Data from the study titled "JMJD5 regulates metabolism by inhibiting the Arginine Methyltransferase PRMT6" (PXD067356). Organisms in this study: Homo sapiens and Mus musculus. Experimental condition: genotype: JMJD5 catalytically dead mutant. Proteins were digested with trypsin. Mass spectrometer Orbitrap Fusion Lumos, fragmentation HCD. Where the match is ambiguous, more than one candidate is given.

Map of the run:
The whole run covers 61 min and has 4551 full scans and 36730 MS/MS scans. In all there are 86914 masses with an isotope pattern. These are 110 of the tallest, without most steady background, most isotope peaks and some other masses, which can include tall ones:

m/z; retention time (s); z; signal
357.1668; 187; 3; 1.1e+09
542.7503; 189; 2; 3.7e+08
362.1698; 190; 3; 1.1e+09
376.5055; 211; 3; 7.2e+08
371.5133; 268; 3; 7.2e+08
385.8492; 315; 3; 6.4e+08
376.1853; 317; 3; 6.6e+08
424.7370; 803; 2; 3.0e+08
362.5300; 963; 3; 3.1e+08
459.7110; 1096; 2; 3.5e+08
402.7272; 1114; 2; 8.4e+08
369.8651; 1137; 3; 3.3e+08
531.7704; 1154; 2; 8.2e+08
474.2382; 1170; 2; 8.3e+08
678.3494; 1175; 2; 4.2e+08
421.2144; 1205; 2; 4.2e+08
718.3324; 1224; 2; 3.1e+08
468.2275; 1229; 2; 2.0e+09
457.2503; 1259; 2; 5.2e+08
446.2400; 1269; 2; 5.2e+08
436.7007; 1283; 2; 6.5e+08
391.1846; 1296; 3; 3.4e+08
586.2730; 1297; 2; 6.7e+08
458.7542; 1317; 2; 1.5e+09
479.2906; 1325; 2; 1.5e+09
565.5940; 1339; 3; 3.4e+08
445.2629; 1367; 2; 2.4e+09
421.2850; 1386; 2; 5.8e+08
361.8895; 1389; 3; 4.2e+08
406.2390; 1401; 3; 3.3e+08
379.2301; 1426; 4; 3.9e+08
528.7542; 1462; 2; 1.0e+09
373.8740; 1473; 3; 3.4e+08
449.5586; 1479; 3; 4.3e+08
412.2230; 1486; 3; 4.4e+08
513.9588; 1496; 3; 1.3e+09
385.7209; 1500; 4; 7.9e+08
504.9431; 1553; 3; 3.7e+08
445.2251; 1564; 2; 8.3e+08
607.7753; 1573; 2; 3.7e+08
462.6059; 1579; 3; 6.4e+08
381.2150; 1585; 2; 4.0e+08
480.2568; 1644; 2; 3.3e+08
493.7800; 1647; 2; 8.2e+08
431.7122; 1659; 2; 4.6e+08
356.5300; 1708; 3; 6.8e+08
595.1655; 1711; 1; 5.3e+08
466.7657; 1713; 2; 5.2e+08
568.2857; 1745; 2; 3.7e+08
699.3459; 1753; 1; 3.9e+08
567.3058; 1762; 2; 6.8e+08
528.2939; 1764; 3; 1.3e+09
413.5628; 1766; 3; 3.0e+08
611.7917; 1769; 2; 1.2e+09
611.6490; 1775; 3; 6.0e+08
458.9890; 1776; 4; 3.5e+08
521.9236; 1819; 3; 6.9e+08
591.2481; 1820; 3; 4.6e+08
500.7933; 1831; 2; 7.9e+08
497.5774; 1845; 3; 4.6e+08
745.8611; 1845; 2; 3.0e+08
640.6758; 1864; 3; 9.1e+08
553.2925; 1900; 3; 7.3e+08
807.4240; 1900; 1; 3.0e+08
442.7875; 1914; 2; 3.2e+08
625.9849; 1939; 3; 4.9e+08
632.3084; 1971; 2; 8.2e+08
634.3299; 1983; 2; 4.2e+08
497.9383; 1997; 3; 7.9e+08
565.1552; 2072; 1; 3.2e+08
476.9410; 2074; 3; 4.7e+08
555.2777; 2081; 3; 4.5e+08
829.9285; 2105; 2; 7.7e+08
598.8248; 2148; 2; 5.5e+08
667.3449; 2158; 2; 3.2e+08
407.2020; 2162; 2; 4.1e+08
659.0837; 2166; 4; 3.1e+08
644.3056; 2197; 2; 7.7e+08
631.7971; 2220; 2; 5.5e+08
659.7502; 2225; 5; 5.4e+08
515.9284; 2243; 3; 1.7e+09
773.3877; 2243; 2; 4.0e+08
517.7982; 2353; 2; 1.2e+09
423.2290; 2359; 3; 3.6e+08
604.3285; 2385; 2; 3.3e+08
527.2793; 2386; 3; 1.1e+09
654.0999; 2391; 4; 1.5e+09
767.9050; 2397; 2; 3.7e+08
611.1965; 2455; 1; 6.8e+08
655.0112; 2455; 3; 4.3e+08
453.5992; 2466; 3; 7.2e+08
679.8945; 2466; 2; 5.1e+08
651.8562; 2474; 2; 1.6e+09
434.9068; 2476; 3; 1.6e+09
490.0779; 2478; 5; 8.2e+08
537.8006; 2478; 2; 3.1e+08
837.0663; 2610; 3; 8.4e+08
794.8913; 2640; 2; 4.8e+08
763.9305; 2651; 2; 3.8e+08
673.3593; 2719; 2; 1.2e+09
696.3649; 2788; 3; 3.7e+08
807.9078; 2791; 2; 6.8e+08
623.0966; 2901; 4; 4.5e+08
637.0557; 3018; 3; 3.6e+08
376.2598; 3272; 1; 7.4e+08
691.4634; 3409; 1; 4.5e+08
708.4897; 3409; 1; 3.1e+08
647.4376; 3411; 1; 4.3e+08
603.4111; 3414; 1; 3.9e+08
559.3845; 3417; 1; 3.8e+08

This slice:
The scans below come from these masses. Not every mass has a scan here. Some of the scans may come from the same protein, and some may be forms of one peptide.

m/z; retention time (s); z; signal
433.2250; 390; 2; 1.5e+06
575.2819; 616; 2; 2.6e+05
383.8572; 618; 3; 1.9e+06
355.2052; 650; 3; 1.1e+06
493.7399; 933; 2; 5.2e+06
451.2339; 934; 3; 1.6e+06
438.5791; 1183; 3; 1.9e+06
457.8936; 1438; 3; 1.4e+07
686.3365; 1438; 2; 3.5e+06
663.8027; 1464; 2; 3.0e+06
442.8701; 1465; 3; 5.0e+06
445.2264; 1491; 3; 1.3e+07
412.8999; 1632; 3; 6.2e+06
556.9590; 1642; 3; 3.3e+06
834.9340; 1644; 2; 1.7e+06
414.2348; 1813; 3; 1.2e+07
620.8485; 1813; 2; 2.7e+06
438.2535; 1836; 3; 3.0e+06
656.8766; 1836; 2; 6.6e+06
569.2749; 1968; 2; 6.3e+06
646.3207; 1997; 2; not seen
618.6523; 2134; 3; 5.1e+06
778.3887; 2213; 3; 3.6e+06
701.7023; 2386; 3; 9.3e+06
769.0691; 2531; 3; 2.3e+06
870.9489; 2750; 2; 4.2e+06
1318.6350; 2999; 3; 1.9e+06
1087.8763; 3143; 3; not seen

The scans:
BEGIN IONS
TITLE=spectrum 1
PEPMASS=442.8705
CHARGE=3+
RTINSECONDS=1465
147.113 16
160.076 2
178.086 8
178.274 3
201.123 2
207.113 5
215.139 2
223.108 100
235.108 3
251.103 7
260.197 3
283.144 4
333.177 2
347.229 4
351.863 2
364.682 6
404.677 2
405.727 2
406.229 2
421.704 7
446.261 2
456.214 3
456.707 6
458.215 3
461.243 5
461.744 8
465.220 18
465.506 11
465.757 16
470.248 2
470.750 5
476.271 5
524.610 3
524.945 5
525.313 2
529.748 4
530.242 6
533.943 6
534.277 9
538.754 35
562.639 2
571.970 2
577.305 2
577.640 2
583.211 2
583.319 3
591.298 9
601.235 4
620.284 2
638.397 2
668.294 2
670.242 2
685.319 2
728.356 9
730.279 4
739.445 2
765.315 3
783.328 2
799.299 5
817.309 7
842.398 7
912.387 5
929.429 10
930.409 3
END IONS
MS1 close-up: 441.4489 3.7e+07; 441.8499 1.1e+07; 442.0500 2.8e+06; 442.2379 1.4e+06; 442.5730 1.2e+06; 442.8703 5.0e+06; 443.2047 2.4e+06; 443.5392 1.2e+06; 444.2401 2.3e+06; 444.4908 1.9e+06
Best hit: SYFSNHDESLK (0.99)
From: Breast cancer type 2 susceptibility protein (BRCA2, P51587)
Identified fragments:
147.11 y(1)
201.12 internal SL
207.11 internal FS-CO
223.11 a(2)
235.11 internal FS
251.10 b(2)
260.20 y(2)
347.23 y(3)
364.68 y(6)++
421.70 y(7)++
456.21 y(8)-H2O++
456.71 y(8)-NH3++
465.22 y(8)++
476.27 y(4)
529.75 y(9)-H2O++
530.24 y(9)-NH3++
538.75 y(9)++
591.30 y(5)
620.28 y(10)++
728.36 y(6)
842.40 y(7)
929.43 y(8)

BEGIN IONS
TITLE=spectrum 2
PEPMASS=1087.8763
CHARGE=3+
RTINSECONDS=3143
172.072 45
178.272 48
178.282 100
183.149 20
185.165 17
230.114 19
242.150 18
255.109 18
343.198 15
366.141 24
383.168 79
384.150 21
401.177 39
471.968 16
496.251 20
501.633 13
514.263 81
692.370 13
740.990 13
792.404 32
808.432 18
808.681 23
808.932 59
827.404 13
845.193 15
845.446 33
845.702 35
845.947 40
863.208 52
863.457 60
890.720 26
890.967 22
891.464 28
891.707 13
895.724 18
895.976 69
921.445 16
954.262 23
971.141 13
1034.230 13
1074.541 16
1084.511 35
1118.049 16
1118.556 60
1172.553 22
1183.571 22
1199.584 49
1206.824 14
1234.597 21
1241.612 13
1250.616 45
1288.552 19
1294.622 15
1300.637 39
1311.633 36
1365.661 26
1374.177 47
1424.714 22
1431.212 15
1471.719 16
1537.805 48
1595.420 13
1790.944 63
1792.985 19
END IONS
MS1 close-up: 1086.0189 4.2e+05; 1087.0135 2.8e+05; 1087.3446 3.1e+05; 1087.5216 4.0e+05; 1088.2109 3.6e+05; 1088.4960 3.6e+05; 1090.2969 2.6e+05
Best hit: no reliable match

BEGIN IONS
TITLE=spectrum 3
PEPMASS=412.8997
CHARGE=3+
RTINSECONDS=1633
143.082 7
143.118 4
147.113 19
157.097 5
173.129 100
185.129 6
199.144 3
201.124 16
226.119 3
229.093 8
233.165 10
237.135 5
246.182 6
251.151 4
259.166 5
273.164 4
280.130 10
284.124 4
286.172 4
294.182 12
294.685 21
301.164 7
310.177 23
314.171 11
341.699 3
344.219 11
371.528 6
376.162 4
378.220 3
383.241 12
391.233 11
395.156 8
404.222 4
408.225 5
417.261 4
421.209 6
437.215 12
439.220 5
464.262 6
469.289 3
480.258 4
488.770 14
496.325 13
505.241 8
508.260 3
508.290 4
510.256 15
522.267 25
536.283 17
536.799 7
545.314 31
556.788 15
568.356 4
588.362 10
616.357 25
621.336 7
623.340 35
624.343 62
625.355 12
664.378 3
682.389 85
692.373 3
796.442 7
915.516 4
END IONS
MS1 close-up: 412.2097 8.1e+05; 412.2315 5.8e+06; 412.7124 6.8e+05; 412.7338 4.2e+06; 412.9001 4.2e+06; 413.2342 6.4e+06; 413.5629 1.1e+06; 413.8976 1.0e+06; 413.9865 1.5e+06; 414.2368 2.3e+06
Best hit: FLRQAVNNFK (0.99)
From: E3 ubiquitin-protein ligase RBBP6 (RBBP6, Q7Z6E9)
Identified fragments:
147.11 y(1)
233.17 a(2)
273.16 b(4)++
294.18 y(2)
376.16 internal NNF
408.23 y(3)
417.26 b(3)
469.29 internal LRQA
480.26 y(8)-NH3++
488.77 y(8)++
505.24 y(4)-NH3
522.27 y(4)
536.80 y(9)-NH3++
588.36 a(5)
616.36 b(5)
621.34 y(5)
692.37 y(6)

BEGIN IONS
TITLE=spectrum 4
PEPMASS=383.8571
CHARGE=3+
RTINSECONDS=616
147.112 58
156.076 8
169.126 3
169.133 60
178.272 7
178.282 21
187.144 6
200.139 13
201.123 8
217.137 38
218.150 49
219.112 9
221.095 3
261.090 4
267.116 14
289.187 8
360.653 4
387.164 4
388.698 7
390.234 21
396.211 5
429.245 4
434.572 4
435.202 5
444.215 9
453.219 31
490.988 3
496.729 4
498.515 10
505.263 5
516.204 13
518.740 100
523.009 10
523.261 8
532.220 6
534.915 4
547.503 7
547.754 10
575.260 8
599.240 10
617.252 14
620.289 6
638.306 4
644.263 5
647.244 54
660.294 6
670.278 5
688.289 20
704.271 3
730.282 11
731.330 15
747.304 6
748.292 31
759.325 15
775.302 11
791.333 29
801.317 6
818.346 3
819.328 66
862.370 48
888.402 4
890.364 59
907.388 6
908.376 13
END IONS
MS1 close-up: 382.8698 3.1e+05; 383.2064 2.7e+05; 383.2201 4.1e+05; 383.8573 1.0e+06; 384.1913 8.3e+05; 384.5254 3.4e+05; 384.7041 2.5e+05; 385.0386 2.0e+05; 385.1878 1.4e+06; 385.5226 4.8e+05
Best hit: IMERDDTAAK (0.99)
From: Breast cancer type 2 susceptibility protein (BRCA2, P51587)
Identified fragments:
147.11 y(1)
200.14 y(2)-H2O
201.12 y(2)-NH3
217.14 a(2)
218.15 y(2)
289.19 y(3)
387.16 internal RDD
388.70 y(7)++
390.23 y(4)
444.22 y(8)-H2O++
453.22 y(8)++
505.26 y(5)
516.20 internal ERDD
518.74 y(9)++
532.22 internal MERD
620.29 y(6)
888.40 y(8)-NH3

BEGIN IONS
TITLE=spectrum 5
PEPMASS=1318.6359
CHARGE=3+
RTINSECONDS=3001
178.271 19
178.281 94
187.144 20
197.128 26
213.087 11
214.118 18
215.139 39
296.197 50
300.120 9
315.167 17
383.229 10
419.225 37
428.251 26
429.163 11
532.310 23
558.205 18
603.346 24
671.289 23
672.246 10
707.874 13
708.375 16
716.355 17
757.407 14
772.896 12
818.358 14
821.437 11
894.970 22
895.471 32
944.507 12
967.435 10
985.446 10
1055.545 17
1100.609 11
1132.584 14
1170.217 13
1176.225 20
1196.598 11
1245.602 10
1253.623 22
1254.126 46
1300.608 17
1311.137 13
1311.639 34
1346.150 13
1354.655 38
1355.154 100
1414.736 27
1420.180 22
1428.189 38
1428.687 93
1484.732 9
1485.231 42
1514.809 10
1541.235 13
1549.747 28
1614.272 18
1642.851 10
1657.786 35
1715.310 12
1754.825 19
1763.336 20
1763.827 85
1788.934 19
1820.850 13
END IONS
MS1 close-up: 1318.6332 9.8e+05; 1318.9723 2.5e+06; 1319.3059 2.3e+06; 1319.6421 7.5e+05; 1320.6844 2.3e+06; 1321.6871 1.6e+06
Best hit: ITVNPDSEELFSDN[Deamidated]ENNFVFQVANERNNLALGNTK (0.35) / ITVNPDSEELFSDNENN[Deamidated]FVFQVANERNNLALGNTK (0.30) / ITVNPDSEELFSDNEN[Deamidated]NFVFQVANERNNLALGNTK (0.30)
From: Breast cancer type 2 susceptibility protein (BRCA2, P51587)
Identified fragments (top candidate):
187.14 a(2)
197.13 b(2)-H2O
213.09 internal PD
214.12 internal VN
215.14 b(2)
296.20 b(3)-H2O
300.12 internal PDS
315.17 internal TVN
419.23 y(4)
428.25 b(4)
429.16 internal PDSE
532.31 y(5)
558.21 internal PDSEE
603.35 y(6)
671.29 internal PDSEEL
707.87 y(13)++
708.38 y(13)++ 13C
757.41 y(14)++
821.44 y(15)++
894.97 y(16)++
895.47 y(16)++ 13C
944.51 y(9)
967.44 b(9)-H2O
985.45 b(9)
1100.61 y(10)
1196.60 y(21)++
1245.60 b(11)
1254.13 y(22)++
1311.64 y(23)++
1346.15 y(24)-H2O++
1355.15 y(24)++
1414.74 y(13)
1420.18 y(25)-NH3++
1428.69 y(25)++
1485.23 y(26)++
1541.24 y(27)-NH3++
1549.75 y(27)++
1614.27 y(28)++
1657.79 y(29)++
1715.31 y(30)++
1754.83 y(31)-H2O++
1763.83 y(31)++
1788.93 y(16)
1820.85 y(32)++

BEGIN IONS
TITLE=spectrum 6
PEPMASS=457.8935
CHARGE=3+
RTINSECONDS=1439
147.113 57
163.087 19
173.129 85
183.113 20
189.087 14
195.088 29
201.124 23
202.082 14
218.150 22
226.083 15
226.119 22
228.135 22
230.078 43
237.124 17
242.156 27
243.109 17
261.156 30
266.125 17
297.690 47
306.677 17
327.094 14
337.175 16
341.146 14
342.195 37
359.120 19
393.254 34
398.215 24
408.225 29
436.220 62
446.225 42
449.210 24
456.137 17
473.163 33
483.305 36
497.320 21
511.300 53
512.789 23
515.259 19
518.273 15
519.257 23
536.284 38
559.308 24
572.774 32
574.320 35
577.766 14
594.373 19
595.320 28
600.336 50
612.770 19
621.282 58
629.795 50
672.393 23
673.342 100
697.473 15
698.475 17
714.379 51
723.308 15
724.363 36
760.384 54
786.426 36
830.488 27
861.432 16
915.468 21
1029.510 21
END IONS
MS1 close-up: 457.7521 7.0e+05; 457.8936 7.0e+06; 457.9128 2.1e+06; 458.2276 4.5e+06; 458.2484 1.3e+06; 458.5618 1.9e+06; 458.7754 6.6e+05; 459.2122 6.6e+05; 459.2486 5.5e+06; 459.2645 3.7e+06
Best hit: INDNEIHQFNK (0.99)
From: Breast cancer type 2 susceptibility protein (BRCA2, P51587)
Identified fragments:
147.11 y(1)
228.14 b(2)
261.16 y(2)
337.18 y(5)++
359.12 internal DNE
408.23 y(3)
473.16 internal NDNE
515.26 y(8)++
518.27 y(4)-H2O
519.26 y(4)-NH3
536.28 y(4)
572.77 y(9)++
621.28 y(10)-NH3++
629.80 y(10)++
673.34 y(5)
786.43 y(6)
915.47 y(7)
1029.51 y(8)

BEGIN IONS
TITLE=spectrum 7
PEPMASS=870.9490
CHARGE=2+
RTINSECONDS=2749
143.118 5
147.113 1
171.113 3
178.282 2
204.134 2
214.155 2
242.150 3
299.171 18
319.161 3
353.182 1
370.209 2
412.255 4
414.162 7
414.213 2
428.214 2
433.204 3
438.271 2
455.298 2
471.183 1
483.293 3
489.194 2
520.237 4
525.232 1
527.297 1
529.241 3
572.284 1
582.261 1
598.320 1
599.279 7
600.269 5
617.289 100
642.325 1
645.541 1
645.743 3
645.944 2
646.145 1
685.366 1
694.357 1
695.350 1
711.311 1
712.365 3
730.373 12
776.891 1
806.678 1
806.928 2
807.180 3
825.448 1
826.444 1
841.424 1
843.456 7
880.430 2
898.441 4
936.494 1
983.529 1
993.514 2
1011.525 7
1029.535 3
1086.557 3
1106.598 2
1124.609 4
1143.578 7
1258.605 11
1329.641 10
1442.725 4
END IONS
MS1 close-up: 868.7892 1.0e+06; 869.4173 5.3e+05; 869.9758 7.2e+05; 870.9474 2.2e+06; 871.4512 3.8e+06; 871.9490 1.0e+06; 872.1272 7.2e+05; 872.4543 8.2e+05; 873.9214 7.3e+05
Best hit: GIQLADGGWLIPSNDGK (0.99)
From: Breast cancer type 2 susceptibility protein (BRCA2, P51587)
Identified fragments:
143.12 a(2)
147.11 y(1)
171.11 b(2)
204.13 y(2)
214.16 internal IQ-CO
242.15 internal IQ
299.17 b(3)
319.16 y(3)
412.26 b(4)
414.16 internal PSND
414.21 internal GGWL
428.21 internal QLAD
433.20 y(4)
455.30 a(5)
471.18 internal PSNDG
483.29 b(5)
520.24 y(5)
598.32 b(6)
599.28 y(6)-H2O
617.29 y(6)
694.36 b(8)-H2O
712.37 b(8)
730.37 y(7)
776.89 y(15)-H2O++
825.45 y(8)-H2O
843.46 y(8)
880.43 b(9)-H2O
898.44 b(9)
983.53 a(10)
993.51 b(10)-H2O
1011.53 b(10)
1029.54 y(9)
1086.56 y(10)
1106.60 b(11)-H2O
1124.61 b(11)
1143.58 y(11)
1258.61 y(12)
1329.64 y(13)
1442.73 y(14)

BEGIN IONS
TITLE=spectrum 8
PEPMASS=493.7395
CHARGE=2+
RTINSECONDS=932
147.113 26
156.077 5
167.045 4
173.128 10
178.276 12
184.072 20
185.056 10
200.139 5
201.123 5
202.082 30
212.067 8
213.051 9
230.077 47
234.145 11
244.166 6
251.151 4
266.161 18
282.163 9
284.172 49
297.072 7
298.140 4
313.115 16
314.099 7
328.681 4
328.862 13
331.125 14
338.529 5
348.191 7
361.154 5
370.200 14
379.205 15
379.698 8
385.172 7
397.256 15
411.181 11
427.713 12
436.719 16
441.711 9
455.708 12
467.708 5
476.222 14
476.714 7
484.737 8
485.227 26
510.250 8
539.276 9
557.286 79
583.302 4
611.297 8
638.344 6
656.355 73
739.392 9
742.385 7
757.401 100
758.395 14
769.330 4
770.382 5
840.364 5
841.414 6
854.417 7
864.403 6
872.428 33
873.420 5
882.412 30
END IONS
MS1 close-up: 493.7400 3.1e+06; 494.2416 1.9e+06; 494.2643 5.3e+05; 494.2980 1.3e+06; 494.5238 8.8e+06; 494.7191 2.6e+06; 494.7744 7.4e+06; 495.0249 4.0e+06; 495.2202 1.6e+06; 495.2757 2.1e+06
Best hit: NDTVC[Carbamidomethyl]IHK (0.99)
From: Breast cancer type 2 susceptibility protein (BRCA2, P51587)
Identified fragments:
147.11 y(1)
173.13 internal TV-CO
201.12 internal TV
202.08 a(2)
212.07 b(2)-H2O
213.05 b(2)-NH3
230.08 b(2)
251.15 internal IH
266.16 y(2)-H2O
284.17 y(2)
313.12 b(3)-H2O
314.10 b(3)-NH3
328.68 y(5)++
331.13 b(3)
361.15 internal TVC[Carbamidomethyl]
370.20 y(6)-H2O++
379.21 y(6)++
397.26 y(3)
411.18 internal C[Carbamidomethyl]IH
427.71 y(7)-H2O++
436.72 y(7)++
484.74 p-H2O++
485.23 p-NH3++
510.25 internal VC[Carbamidomethyl]IH
539.28 y(4)-H2O
557.29 y(4)
656.36 y(5)
739.39 y(6)-H2O
757.40 y(6)
840.36 b(7)
854.42 y(7)-H2O
872.43 y(7)

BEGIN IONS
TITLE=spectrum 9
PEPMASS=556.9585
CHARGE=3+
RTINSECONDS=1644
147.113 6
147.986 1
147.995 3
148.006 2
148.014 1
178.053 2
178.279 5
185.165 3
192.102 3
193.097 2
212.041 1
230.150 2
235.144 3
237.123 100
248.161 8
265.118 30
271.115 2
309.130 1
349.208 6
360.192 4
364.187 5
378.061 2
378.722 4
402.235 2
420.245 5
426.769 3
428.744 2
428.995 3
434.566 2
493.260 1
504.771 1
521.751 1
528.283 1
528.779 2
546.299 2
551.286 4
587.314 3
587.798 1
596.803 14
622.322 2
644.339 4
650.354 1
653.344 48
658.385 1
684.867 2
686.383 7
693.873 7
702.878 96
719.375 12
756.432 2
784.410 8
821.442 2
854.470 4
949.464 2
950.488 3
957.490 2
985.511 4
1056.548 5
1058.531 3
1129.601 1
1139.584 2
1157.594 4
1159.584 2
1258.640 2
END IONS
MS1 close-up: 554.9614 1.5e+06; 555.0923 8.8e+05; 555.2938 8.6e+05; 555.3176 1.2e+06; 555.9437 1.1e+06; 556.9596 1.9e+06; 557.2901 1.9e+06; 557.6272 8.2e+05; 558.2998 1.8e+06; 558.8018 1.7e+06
Best hit: TYVISRTEPAMATTK (0.99)
From: E3 ubiquitin-protein ligase RBBP6 (RBBP6, Q7Z6E9)
Identified fragments:
147.11 y(1)
230.15 y(2)-H2O
237.12 a(2)
248.16 y(2)
265.12 b(2)
349.21 y(3)
360.19 y(7)++
364.19 b(3)
402.24 y(4)-H2O
420.25 y(4)
551.29 y(5)
587.80 y(11)-H2O++
596.80 y(11)++
622.32 y(6)
644.34 y(12)-H2O++
653.34 y(12)++
693.87 y(13)-H2O++
702.88 y(13)++
719.38 y(7)
784.41 y(14)++
949.46 y(9)
950.49 b(8)

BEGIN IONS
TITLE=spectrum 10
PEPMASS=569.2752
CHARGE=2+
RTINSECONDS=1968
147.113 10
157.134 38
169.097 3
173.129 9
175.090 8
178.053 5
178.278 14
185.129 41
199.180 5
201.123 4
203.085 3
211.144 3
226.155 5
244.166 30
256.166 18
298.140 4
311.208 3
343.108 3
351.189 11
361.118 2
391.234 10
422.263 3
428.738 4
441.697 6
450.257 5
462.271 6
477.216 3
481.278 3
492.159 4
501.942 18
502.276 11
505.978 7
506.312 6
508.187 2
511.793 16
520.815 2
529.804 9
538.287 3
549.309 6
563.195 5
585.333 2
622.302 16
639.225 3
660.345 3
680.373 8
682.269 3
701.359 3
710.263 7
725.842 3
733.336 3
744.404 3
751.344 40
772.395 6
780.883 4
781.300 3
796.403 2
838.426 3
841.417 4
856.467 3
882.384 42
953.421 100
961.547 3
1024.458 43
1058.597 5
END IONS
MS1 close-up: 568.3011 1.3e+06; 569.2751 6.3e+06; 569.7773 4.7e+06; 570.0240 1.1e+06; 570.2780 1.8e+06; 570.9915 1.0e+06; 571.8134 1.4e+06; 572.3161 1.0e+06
Best hit: LAAMEC[Carbamidomethyl]AFPK (0.99)
From: Breast cancer type 2 susceptibility protein (BRCA2, P51587)
Identified fragments:
147.11 y(1)
157.13 a(2)
175.09 internal AM-CO
185.13 b(2)
203.09 internal AM
226.16 y(2)-H2O
244.17 y(2)
256.17 b(3)
343.11 internal EC[Carbamidomethyl]A-H2O
361.12 internal EC[Carbamidomethyl]A
391.23 y(3)
441.70 y(7)++
462.27 y(4)
477.22 y(8)++
492.16 internal AMEC[Carbamidomethyl]
508.19 internal EC[Carbamidomethyl]AF
622.30 y(5)
733.34 y(6)-H2O
751.34 y(6)
882.38 y(7)
953.42 y(8)
1024.46 y(9)

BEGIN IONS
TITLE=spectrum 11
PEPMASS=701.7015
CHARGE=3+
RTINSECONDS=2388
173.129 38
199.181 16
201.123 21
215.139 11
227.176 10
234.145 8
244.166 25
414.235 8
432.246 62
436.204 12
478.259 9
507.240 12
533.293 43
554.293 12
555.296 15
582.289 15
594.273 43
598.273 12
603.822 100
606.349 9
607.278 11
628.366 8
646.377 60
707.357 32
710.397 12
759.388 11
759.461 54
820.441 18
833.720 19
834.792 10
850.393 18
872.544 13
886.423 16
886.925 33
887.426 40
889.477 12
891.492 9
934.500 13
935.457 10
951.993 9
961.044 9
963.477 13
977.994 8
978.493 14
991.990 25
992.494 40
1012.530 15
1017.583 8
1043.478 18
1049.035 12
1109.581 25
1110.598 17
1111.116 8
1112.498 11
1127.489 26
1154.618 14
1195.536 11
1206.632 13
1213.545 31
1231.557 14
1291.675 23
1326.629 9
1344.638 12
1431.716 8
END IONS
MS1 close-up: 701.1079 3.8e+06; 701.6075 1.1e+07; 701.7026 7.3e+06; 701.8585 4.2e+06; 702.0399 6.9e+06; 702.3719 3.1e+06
Best hit: SLLYDHENASTLILTPTSK (0.90)
From: Breast cancer type 2 susceptibility protein (BRCA2, P51587)
Identified fragments:
173.13 a(2)
201.12 b(2)
234.15 y(2)
414.24 y(4)-H2O
432.25 y(4)
533.29 y(5)
607.28 b(11)-H2O++
628.37 y(6)-H2O
646.38 y(6)
759.46 y(7)
872.54 y(8)
951.99 y(17)++
1043.48 b(9)
1112.50 b(10)-H2O
1213.55 b(11)-H2O
1231.56 b(11)
1326.63 b(12)-H2O
1344.64 b(12)
Probably mixed in: LPGHAGSINEVAFHPDEPIIISASSDK (4+, m/z 701.11): y(4) 436.20, y(5) 507.24, y(6) 594.27, y(7) 707.36, y(8) 820.44

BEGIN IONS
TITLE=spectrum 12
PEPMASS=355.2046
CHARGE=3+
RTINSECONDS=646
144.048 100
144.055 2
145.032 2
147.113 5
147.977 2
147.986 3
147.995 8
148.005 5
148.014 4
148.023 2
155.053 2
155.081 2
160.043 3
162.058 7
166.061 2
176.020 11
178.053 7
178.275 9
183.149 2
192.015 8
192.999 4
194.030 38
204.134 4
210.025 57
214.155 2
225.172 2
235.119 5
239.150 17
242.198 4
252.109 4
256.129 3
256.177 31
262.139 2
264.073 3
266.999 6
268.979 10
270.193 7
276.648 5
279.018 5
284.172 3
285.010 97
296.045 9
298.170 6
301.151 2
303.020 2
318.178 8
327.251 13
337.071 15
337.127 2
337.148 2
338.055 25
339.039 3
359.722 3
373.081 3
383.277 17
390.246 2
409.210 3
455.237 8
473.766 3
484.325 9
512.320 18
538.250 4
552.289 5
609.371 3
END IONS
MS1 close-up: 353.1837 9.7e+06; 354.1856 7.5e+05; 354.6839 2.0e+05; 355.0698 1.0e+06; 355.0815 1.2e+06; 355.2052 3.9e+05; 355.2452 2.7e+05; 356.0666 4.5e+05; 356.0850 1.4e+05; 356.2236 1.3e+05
Best hit: RILEPHNGK (0.90)
From: Tyrosine-protein phosphatase non-receptor type 1 (PTPN1, P18031)
Identified fragments:
147.11 y(1)
204.13 y(2)
242.20 a(2)
270.19 b(2)
276.65 y(5)++
301.15 y(3)-NH3
318.18 y(3)
383.28 b(3)
455.24 y(4)
484.33 a(4)
512.32 b(4)
552.29 y(5)
609.37 b(5)

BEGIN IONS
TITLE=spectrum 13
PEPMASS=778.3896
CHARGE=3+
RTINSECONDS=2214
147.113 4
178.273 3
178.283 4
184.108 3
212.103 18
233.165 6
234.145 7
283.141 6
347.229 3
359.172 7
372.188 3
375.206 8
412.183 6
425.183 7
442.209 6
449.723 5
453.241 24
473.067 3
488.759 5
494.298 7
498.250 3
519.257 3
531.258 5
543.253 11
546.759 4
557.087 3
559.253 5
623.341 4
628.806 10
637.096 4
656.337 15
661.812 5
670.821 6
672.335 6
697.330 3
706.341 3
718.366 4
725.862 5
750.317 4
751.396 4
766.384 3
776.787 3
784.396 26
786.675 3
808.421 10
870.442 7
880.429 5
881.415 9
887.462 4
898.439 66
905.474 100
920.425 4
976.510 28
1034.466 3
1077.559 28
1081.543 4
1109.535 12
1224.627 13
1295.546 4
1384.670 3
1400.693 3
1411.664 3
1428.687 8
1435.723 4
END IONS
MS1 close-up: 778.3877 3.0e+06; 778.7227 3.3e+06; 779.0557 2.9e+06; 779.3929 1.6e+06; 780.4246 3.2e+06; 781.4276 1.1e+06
Best hit: ERQEIQNPNFTAPGQEFLSK (0.99)
From: Breast cancer type 2 susceptibility protein (BRCA2, P51587)
Identified fragments:
147.11 y(1)
184.11 internal NP-CO
212.10 internal NP
234.15 y(2)
283.14 internal PGQ
347.23 y(3)
359.17 internal PNF
412.18 internal PGQE
449.72 b(7)++
453.24 y(8)++
488.76 y(9)++
494.30 y(4)
498.25 b(8)++
531.26 internal PNFTA
543.25 b(4)
546.76 b(9)-NH3++
559.25 internal PGQEF
623.34 y(5)
628.81 b(10)++
656.34 b(5)
670.82 b(11)-NH3++
672.34 internal PGQEFL
706.34 b(12)-NH3++
718.37 y(13)++
751.40 y(6)
766.38 b(6)-H2O
784.40 b(6)
808.42 y(7)
870.44 a(7)
880.43 b(7)-H2O
881.42 b(7)-NH3
887.46 y(8)-H2O
898.44 b(7)
905.47 y(8)
976.51 y(9)
1077.56 y(10)
1081.54 a(9)
1109.54 b(9)
1224.63 y(11)
1400.69 a(12)
1411.66 b(12)-NH3
1428.69 b(12)
1435.72 y(13)

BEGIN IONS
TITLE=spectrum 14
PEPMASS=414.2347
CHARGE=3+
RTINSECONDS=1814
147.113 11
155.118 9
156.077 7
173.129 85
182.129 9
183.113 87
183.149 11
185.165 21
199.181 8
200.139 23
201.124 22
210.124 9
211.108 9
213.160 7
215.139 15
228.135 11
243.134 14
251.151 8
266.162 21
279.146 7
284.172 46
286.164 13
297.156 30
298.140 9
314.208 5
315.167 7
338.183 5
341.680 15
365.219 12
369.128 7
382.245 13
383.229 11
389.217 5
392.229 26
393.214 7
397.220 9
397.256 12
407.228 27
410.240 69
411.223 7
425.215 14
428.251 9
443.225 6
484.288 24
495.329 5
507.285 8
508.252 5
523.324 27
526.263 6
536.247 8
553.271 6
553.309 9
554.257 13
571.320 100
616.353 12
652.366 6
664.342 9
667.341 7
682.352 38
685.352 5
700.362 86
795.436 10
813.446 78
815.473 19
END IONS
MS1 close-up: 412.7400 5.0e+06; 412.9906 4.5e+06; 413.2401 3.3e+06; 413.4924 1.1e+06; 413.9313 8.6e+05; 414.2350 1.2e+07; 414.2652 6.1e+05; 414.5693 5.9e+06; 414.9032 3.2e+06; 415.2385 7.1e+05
Best hit: QVSILESSLHK (0.99)
From: Breast cancer type 2 susceptibility protein (BRCA2, P51587)
Identified fragments:
147.11 y(1)
173.13 internal SI-CO
183.11 internal SI-H2O
200.14 a(2)
201.12 internal SI
210.12 b(2)-H2O
211.11 b(2)-NH3
215.14 internal LE-CO
228.14 b(2)
243.13 internal LE
251.15 internal LH
266.16 y(2)-H2O
284.17 y(2)
286.16 y(5)++
297.16 b(3)-H2O
298.14 b(3)-NH3
314.21 internal SIL
315.17 b(3)
338.18 internal SLH
341.68 y(6)-H2O++
397.26 y(3)
407.23 y(7)++
410.24 b(4)-H2O
411.22 b(4)-NH3
425.22 internal SSLH
428.25 b(4)
484.29 y(4)
507.29 y(9)++
523.32 b(5)-H2O
553.31 y(5)-H2O
571.32 y(5)
652.37 b(6)-H2O
682.35 y(6)-H2O
700.36 y(6)
795.44 y(7)-H2O
813.45 y(7)

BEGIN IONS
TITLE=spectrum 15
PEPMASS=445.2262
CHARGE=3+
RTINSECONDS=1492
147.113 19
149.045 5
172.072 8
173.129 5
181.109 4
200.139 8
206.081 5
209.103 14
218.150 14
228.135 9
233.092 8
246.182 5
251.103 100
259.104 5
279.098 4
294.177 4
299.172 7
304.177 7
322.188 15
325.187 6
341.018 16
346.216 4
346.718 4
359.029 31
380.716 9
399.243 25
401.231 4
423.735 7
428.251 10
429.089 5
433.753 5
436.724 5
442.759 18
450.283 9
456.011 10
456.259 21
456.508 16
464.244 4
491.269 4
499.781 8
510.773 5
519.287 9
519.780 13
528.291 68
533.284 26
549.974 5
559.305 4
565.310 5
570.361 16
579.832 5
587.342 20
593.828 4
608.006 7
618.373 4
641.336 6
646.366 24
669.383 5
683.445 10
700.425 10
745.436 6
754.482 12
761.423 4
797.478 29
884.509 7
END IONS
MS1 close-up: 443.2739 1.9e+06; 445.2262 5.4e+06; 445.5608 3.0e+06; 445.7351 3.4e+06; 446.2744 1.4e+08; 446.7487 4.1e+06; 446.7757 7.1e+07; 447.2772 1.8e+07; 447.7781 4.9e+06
Best hit: DYGNSPLHRFK (0.99)
From: Polypyrimidine tract-binding protein 1 (PTBP1, P26599)
Identified fragments:
147.11 y(1)
172.07 internal GN
251.10 a(2)
259.10 internal GNS
279.10 b(2)
304.18 internal RF
399.24 y(6)++
433.75 y(7)-H2O++
442.76 y(7)++
450.28 y(3)
491.27 y(8)-NH3++
499.78 y(8)++
519.29 y(9)-H2O++
519.78 y(9)-NH3++
528.29 y(9)++
587.34 y(4)
700.43 y(5)
797.48 y(6)
884.51 y(7)

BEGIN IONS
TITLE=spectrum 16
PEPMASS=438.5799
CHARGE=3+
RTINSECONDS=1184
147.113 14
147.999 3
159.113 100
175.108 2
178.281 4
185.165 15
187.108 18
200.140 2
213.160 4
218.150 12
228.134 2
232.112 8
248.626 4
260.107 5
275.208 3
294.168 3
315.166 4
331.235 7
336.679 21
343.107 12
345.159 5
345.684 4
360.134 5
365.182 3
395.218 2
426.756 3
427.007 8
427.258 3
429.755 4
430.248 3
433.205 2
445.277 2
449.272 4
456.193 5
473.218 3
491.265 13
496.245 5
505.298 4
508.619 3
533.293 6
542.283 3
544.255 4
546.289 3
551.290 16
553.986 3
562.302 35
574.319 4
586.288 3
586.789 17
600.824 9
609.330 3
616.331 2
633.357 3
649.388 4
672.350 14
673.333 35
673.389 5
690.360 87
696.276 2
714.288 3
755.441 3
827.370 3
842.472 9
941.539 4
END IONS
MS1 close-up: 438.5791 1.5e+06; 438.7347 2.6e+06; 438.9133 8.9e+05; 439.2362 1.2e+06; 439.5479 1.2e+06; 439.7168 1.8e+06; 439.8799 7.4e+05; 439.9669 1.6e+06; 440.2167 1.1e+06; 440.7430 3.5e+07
Best hit: IVC[Carbamidomethyl]VSHETIKK (0.90)
From: Breast cancer type 2 susceptibility protein (BRCA2, P51587)
Identified fragments:
147.11 y(1)
185.17 a(2)
213.16 b(2)
275.21 y(2)
542.28 y(9)-H2O++
551.29 y(9)++
600.82 y(10)++
755.44 y(6)
842.47 y(7)
941.54 y(8)

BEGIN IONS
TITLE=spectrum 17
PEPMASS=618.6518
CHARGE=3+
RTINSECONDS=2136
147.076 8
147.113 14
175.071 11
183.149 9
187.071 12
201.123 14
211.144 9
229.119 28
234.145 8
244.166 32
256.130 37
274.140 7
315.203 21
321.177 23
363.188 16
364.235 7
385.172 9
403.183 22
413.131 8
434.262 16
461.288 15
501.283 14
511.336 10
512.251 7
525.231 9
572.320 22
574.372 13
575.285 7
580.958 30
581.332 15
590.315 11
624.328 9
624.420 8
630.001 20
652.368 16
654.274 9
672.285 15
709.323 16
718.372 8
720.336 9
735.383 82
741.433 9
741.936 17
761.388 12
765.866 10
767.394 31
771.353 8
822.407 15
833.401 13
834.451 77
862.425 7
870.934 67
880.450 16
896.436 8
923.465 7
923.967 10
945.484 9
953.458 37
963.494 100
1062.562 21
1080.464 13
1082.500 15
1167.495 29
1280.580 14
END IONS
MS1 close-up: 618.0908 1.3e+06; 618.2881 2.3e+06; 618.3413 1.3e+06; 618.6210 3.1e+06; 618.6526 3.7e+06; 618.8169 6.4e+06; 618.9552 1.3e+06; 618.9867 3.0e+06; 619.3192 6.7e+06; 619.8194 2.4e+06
Best hit: IPLLHISSC[Carbamidomethyl]DQNISEK (0.99)
From: Breast cancer type 2 susceptibility protein (BRCA2, P51587)
Identified fragments:
147.11 y(1)
183.15 a(2)
211.14 b(2)
363.19 y(3)
364.24 internal LLH
461.29 internal PLLH
574.37 b(5)
580.96 y(15)+++
590.32 y(5)
709.32 y(12)++
718.37 y(6)
765.87 y(13)++
822.41 y(14)++
833.40 y(7)
862.43 y(15)-NH3++
870.93 y(15)++
1080.46 y(9)
1167.50 y(10)
1280.58 y(11)

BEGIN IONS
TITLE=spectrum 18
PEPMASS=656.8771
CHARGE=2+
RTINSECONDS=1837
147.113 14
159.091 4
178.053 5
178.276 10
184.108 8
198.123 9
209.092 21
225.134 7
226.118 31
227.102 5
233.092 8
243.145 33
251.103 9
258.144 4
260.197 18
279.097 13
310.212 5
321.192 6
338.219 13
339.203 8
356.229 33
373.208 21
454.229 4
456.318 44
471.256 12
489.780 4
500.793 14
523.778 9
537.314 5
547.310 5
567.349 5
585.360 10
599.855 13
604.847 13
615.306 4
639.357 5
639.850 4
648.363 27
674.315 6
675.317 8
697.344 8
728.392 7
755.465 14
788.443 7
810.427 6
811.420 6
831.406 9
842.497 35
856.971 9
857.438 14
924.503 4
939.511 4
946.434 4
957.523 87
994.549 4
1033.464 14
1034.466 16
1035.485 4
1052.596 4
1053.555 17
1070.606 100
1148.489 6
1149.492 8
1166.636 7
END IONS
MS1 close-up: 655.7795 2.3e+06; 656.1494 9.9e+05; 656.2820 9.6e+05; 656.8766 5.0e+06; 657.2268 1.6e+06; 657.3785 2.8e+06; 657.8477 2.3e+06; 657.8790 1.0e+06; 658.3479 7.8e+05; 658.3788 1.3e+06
Best hit: NKLDSGIEPVLK (0.99)
From: Breast cancer type 2 susceptibility protein (BRCA2, P51587)
Identified fragments:
147.11 y(1)
209.09 internal EP-H2O
225.13 b(2)-H2O
226.12 b(2)-NH3
227.10 internal EP
243.15 b(2)
258.14 internal SGI
260.20 y(2)
310.21 internal PVL
338.22 b(3)-H2O
339.20 b(3)-NH3
356.23 b(3)
454.23 b(4)-NH3
456.32 y(4)
471.26 b(4)
567.35 y(5)-H2O
585.36 y(5)
599.86 y(11)++
615.31 b(6)
648.36 p-NH3++
728.39 b(7)
755.47 y(7)
842.50 y(8)
857.44 b(8)
939.51 y(9)-H2O
957.52 y(9)
1052.60 y(10)-H2O
1053.56 b(10)
1070.61 y(10)
1166.64 b(11)

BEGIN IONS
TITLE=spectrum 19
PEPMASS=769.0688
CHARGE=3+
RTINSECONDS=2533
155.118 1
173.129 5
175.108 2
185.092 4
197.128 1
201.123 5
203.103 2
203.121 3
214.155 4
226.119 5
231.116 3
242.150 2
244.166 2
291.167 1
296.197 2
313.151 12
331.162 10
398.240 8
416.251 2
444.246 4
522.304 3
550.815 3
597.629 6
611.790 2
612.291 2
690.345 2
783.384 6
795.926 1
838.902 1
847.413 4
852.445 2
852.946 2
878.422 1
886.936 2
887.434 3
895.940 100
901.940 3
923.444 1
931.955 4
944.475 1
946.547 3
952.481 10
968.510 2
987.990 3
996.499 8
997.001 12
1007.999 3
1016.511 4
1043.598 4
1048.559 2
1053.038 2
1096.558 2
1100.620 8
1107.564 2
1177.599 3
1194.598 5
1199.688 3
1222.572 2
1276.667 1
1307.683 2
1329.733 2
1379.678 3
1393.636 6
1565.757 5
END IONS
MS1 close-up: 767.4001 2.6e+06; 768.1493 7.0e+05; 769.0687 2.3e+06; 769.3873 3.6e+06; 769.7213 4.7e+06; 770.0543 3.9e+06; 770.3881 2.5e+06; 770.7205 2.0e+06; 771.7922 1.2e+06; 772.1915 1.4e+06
Best hit: LSISNSNNFEVGPPAFRIASGK (0.90)
From: Breast cancer type 2 susceptibility protein (BRCA2, P51587)
Identified fragments:
173.13 a(2)
201.12 b(2)
291.17 y(3)
296.20 b(3)-H2O
522.30 y(10)++
550.82 y(11)++
852.45 y(16)++
852.95 y(16)++ 13C
944.48 y(18)-NH3++
946.55 y(9)
987.99 y(19)-NH3++
996.50 y(19)++
997.00 y(19)++ 13C
1043.60 y(10)
1053.04 y(20)++
1096.56 y(21)++
1100.62 y(11)
1199.69 y(12)

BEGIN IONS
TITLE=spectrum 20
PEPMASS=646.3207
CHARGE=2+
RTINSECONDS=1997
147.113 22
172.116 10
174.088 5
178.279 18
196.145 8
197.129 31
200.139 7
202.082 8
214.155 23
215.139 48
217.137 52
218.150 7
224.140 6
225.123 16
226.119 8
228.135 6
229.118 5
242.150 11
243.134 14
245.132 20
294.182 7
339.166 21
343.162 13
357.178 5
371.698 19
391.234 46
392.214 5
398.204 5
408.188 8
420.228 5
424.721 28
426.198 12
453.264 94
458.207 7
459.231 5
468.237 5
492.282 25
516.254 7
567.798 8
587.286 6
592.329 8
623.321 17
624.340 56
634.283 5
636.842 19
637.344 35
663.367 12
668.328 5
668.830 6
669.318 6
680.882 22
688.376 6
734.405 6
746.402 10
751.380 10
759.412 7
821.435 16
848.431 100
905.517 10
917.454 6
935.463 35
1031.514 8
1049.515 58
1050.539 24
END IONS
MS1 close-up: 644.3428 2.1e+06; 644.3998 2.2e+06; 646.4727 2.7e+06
Best hit: ELNSPQMTPFK (0.99)
From: Breast cancer type 2 susceptibility protein (BRCA2, P51587)
Identified fragments:
147.11 y(1)
174.09 internal NS-CO
200.14 internal LN-CO
202.08 internal NS
215.14 a(2)
225.12 b(2)-H2O
226.12 internal PQ
228.14 internal LN
243.13 b(2)
294.18 y(2)
339.17 b(3)-H2O
357.18 b(3)
391.23 y(3)
424.72 y(7)++
426.20 b(4)-H2O
458.21 internal PQMT
459.23 y(8)-H2O++
468.24 y(8)++
492.28 y(4)
516.25 y(9)-H2O++
623.32 y(5)
669.32 b(6)
751.38 y(6)
848.43 y(7)
917.45 y(8)-H2O
935.46 y(8)
1049.52 y(9)

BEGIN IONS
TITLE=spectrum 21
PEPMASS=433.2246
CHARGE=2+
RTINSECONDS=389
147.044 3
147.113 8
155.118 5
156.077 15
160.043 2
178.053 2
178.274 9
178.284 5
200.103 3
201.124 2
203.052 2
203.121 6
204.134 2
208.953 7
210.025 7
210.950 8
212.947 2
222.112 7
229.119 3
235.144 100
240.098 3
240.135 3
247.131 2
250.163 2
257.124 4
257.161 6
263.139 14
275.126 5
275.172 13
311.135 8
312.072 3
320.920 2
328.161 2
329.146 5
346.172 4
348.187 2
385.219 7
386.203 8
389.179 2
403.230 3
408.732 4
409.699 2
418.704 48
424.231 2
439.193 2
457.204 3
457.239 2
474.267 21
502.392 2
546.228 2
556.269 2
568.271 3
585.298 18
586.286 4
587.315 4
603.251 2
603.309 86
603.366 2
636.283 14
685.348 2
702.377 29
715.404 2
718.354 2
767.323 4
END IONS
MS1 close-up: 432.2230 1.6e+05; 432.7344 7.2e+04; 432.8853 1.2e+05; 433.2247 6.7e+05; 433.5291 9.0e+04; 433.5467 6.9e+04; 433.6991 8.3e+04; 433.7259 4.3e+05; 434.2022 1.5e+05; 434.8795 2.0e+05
Best hit: YVEAQQK (0.99)
From: Breast cancer type 2 susceptibility protein (BRCA2, P51587)
Identified fragments:
147.11 y(1)
200.10 internal AQ
201.12 internal VE-CO
229.12 internal VE
235.14 a(2)
257.12 internal QQ
257.16 y(2)-H2O
263.14 b(2)
275.17 y(2)
311.14 internal EAQ-H2O
328.16 internal AQQ
329.15 internal EAQ
385.22 y(3)-H2O
386.20 y(3)-NH3
403.23 y(3)
457.20 internal EAQQ
457.24 y(4)-NH3
474.27 y(4)
585.30 y(5)-H2O
586.29 y(5)-NH3
603.31 y(5)
685.35 y(6)-NH3
702.38 y(6)

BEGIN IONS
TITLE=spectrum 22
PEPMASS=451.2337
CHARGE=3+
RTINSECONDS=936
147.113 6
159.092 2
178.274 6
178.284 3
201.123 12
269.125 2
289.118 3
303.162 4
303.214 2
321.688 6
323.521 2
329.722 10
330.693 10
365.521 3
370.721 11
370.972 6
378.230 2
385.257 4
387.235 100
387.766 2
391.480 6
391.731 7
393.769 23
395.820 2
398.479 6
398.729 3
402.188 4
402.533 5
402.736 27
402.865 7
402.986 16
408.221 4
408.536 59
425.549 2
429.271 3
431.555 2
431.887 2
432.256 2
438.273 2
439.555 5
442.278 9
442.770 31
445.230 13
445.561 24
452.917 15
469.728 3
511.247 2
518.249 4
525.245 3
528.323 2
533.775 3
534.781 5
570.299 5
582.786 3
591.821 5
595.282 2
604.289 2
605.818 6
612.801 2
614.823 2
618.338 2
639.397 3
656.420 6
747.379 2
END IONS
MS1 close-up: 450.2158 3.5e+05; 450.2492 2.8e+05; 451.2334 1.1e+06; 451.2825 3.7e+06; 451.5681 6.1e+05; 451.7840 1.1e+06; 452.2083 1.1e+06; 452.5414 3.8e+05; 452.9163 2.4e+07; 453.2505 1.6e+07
Best hit: ERYREWERK (0.90)
From: E3 ubiquitin-protein ligase RBBP6 (RBBP6, Q7Z6E9)
Identified fragments:
147.11 y(1)
159.09 immonium W
269.13 b(2)-NH3
303.16 b(4)++
303.21 y(2)
408.22 y(8)+++
432.26 y(3)
445.23 p-H2O+++
445.56 p-NH3+++
525.25 b(7)++
533.78 y(7)++
618.34 y(4)
747.38 y(5)

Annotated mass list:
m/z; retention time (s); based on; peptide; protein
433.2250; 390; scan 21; YVEAQQK; BRCA2
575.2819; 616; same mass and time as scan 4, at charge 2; IMERDDTAAK; BRCA2
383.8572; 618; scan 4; IMERDDTAAK; BRCA2
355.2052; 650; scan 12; RILEPHNGK; PTPN1
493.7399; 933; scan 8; NDTVC[Carbamidomethyl]IHK; BRCA2
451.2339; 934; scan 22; ERYREWERK; RBBP6
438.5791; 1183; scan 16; IVC[Carbamidomethyl]VSHETIKK; BRCA2
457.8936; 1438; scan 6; INDNEIHQFNK; BRCA2
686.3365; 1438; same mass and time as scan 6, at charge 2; INDNEIHQFNK; BRCA2
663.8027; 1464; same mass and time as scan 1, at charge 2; SYFSNHDESLK; BRCA2
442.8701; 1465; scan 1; SYFSNHDESLK; BRCA2
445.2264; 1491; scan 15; DYGNSPLHRFK; PTBP1
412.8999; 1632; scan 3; FLRQAVNNFK; RBBP6
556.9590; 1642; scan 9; TYVISRTEPAMATTK; RBBP6
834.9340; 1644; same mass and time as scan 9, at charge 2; TYVISRTEPAMATTK; RBBP6
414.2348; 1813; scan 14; QVSILESSLHK; BRCA2
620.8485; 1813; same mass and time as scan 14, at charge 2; QVSILESSLHK; BRCA2
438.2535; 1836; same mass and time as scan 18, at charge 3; NKLDSGIEPVLK; BRCA2
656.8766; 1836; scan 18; NKLDSGIEPVLK; BRCA2
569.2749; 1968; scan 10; LAAMEC[Carbamidomethyl]AFPK; BRCA2
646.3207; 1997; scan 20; ELNSPQMTPFK; BRCA2
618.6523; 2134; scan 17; IPLLHISSC[Carbamidomethyl]DQNISEK; BRCA2
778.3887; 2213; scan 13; ERQEIQNPNFTAPGQEFLSK; BRCA2
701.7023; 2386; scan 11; SLLYDHENASTLILTPTSK; BRCA2
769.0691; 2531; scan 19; LSISNSNNFEVGPPAFRIASGK; BRCA2
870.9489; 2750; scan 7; GIQLADGGWLIPSNDGK; BRCA2
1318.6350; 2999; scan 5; ITVNPDSEELFSDN[Deamidated]ENNFVFQVANERNNLALGNTK (site uncertain); BRCA2
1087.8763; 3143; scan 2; unknown; -

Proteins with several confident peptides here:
- Scans 1, 4, 5, 6, 7, 8, 10, 11, 13, 14, 16, 17, 18, 19, 20 and 21: 16 peptides of Breast cancer type 2 susceptibility protein (BRCA2, P51587). These scans cover residues 231-241, 411-426, 758-776, 873-907, 1344-1351, 1766-1777, 1829-1861, 2065-2075, 2340-2359, 2449-2459, 2578-2594, 2631-2640, 2675-2684, 2854-2860 and 3316-3326 of its 3418 residues.
- Scans 3, 9 and 22: 3 peptides of E3 ubiquitin-protein ligase RBBP6 (RBBP6, Q7Z6E9). These scans cover residues 86-100, 314-323 and 825-833 of its 1792 residues.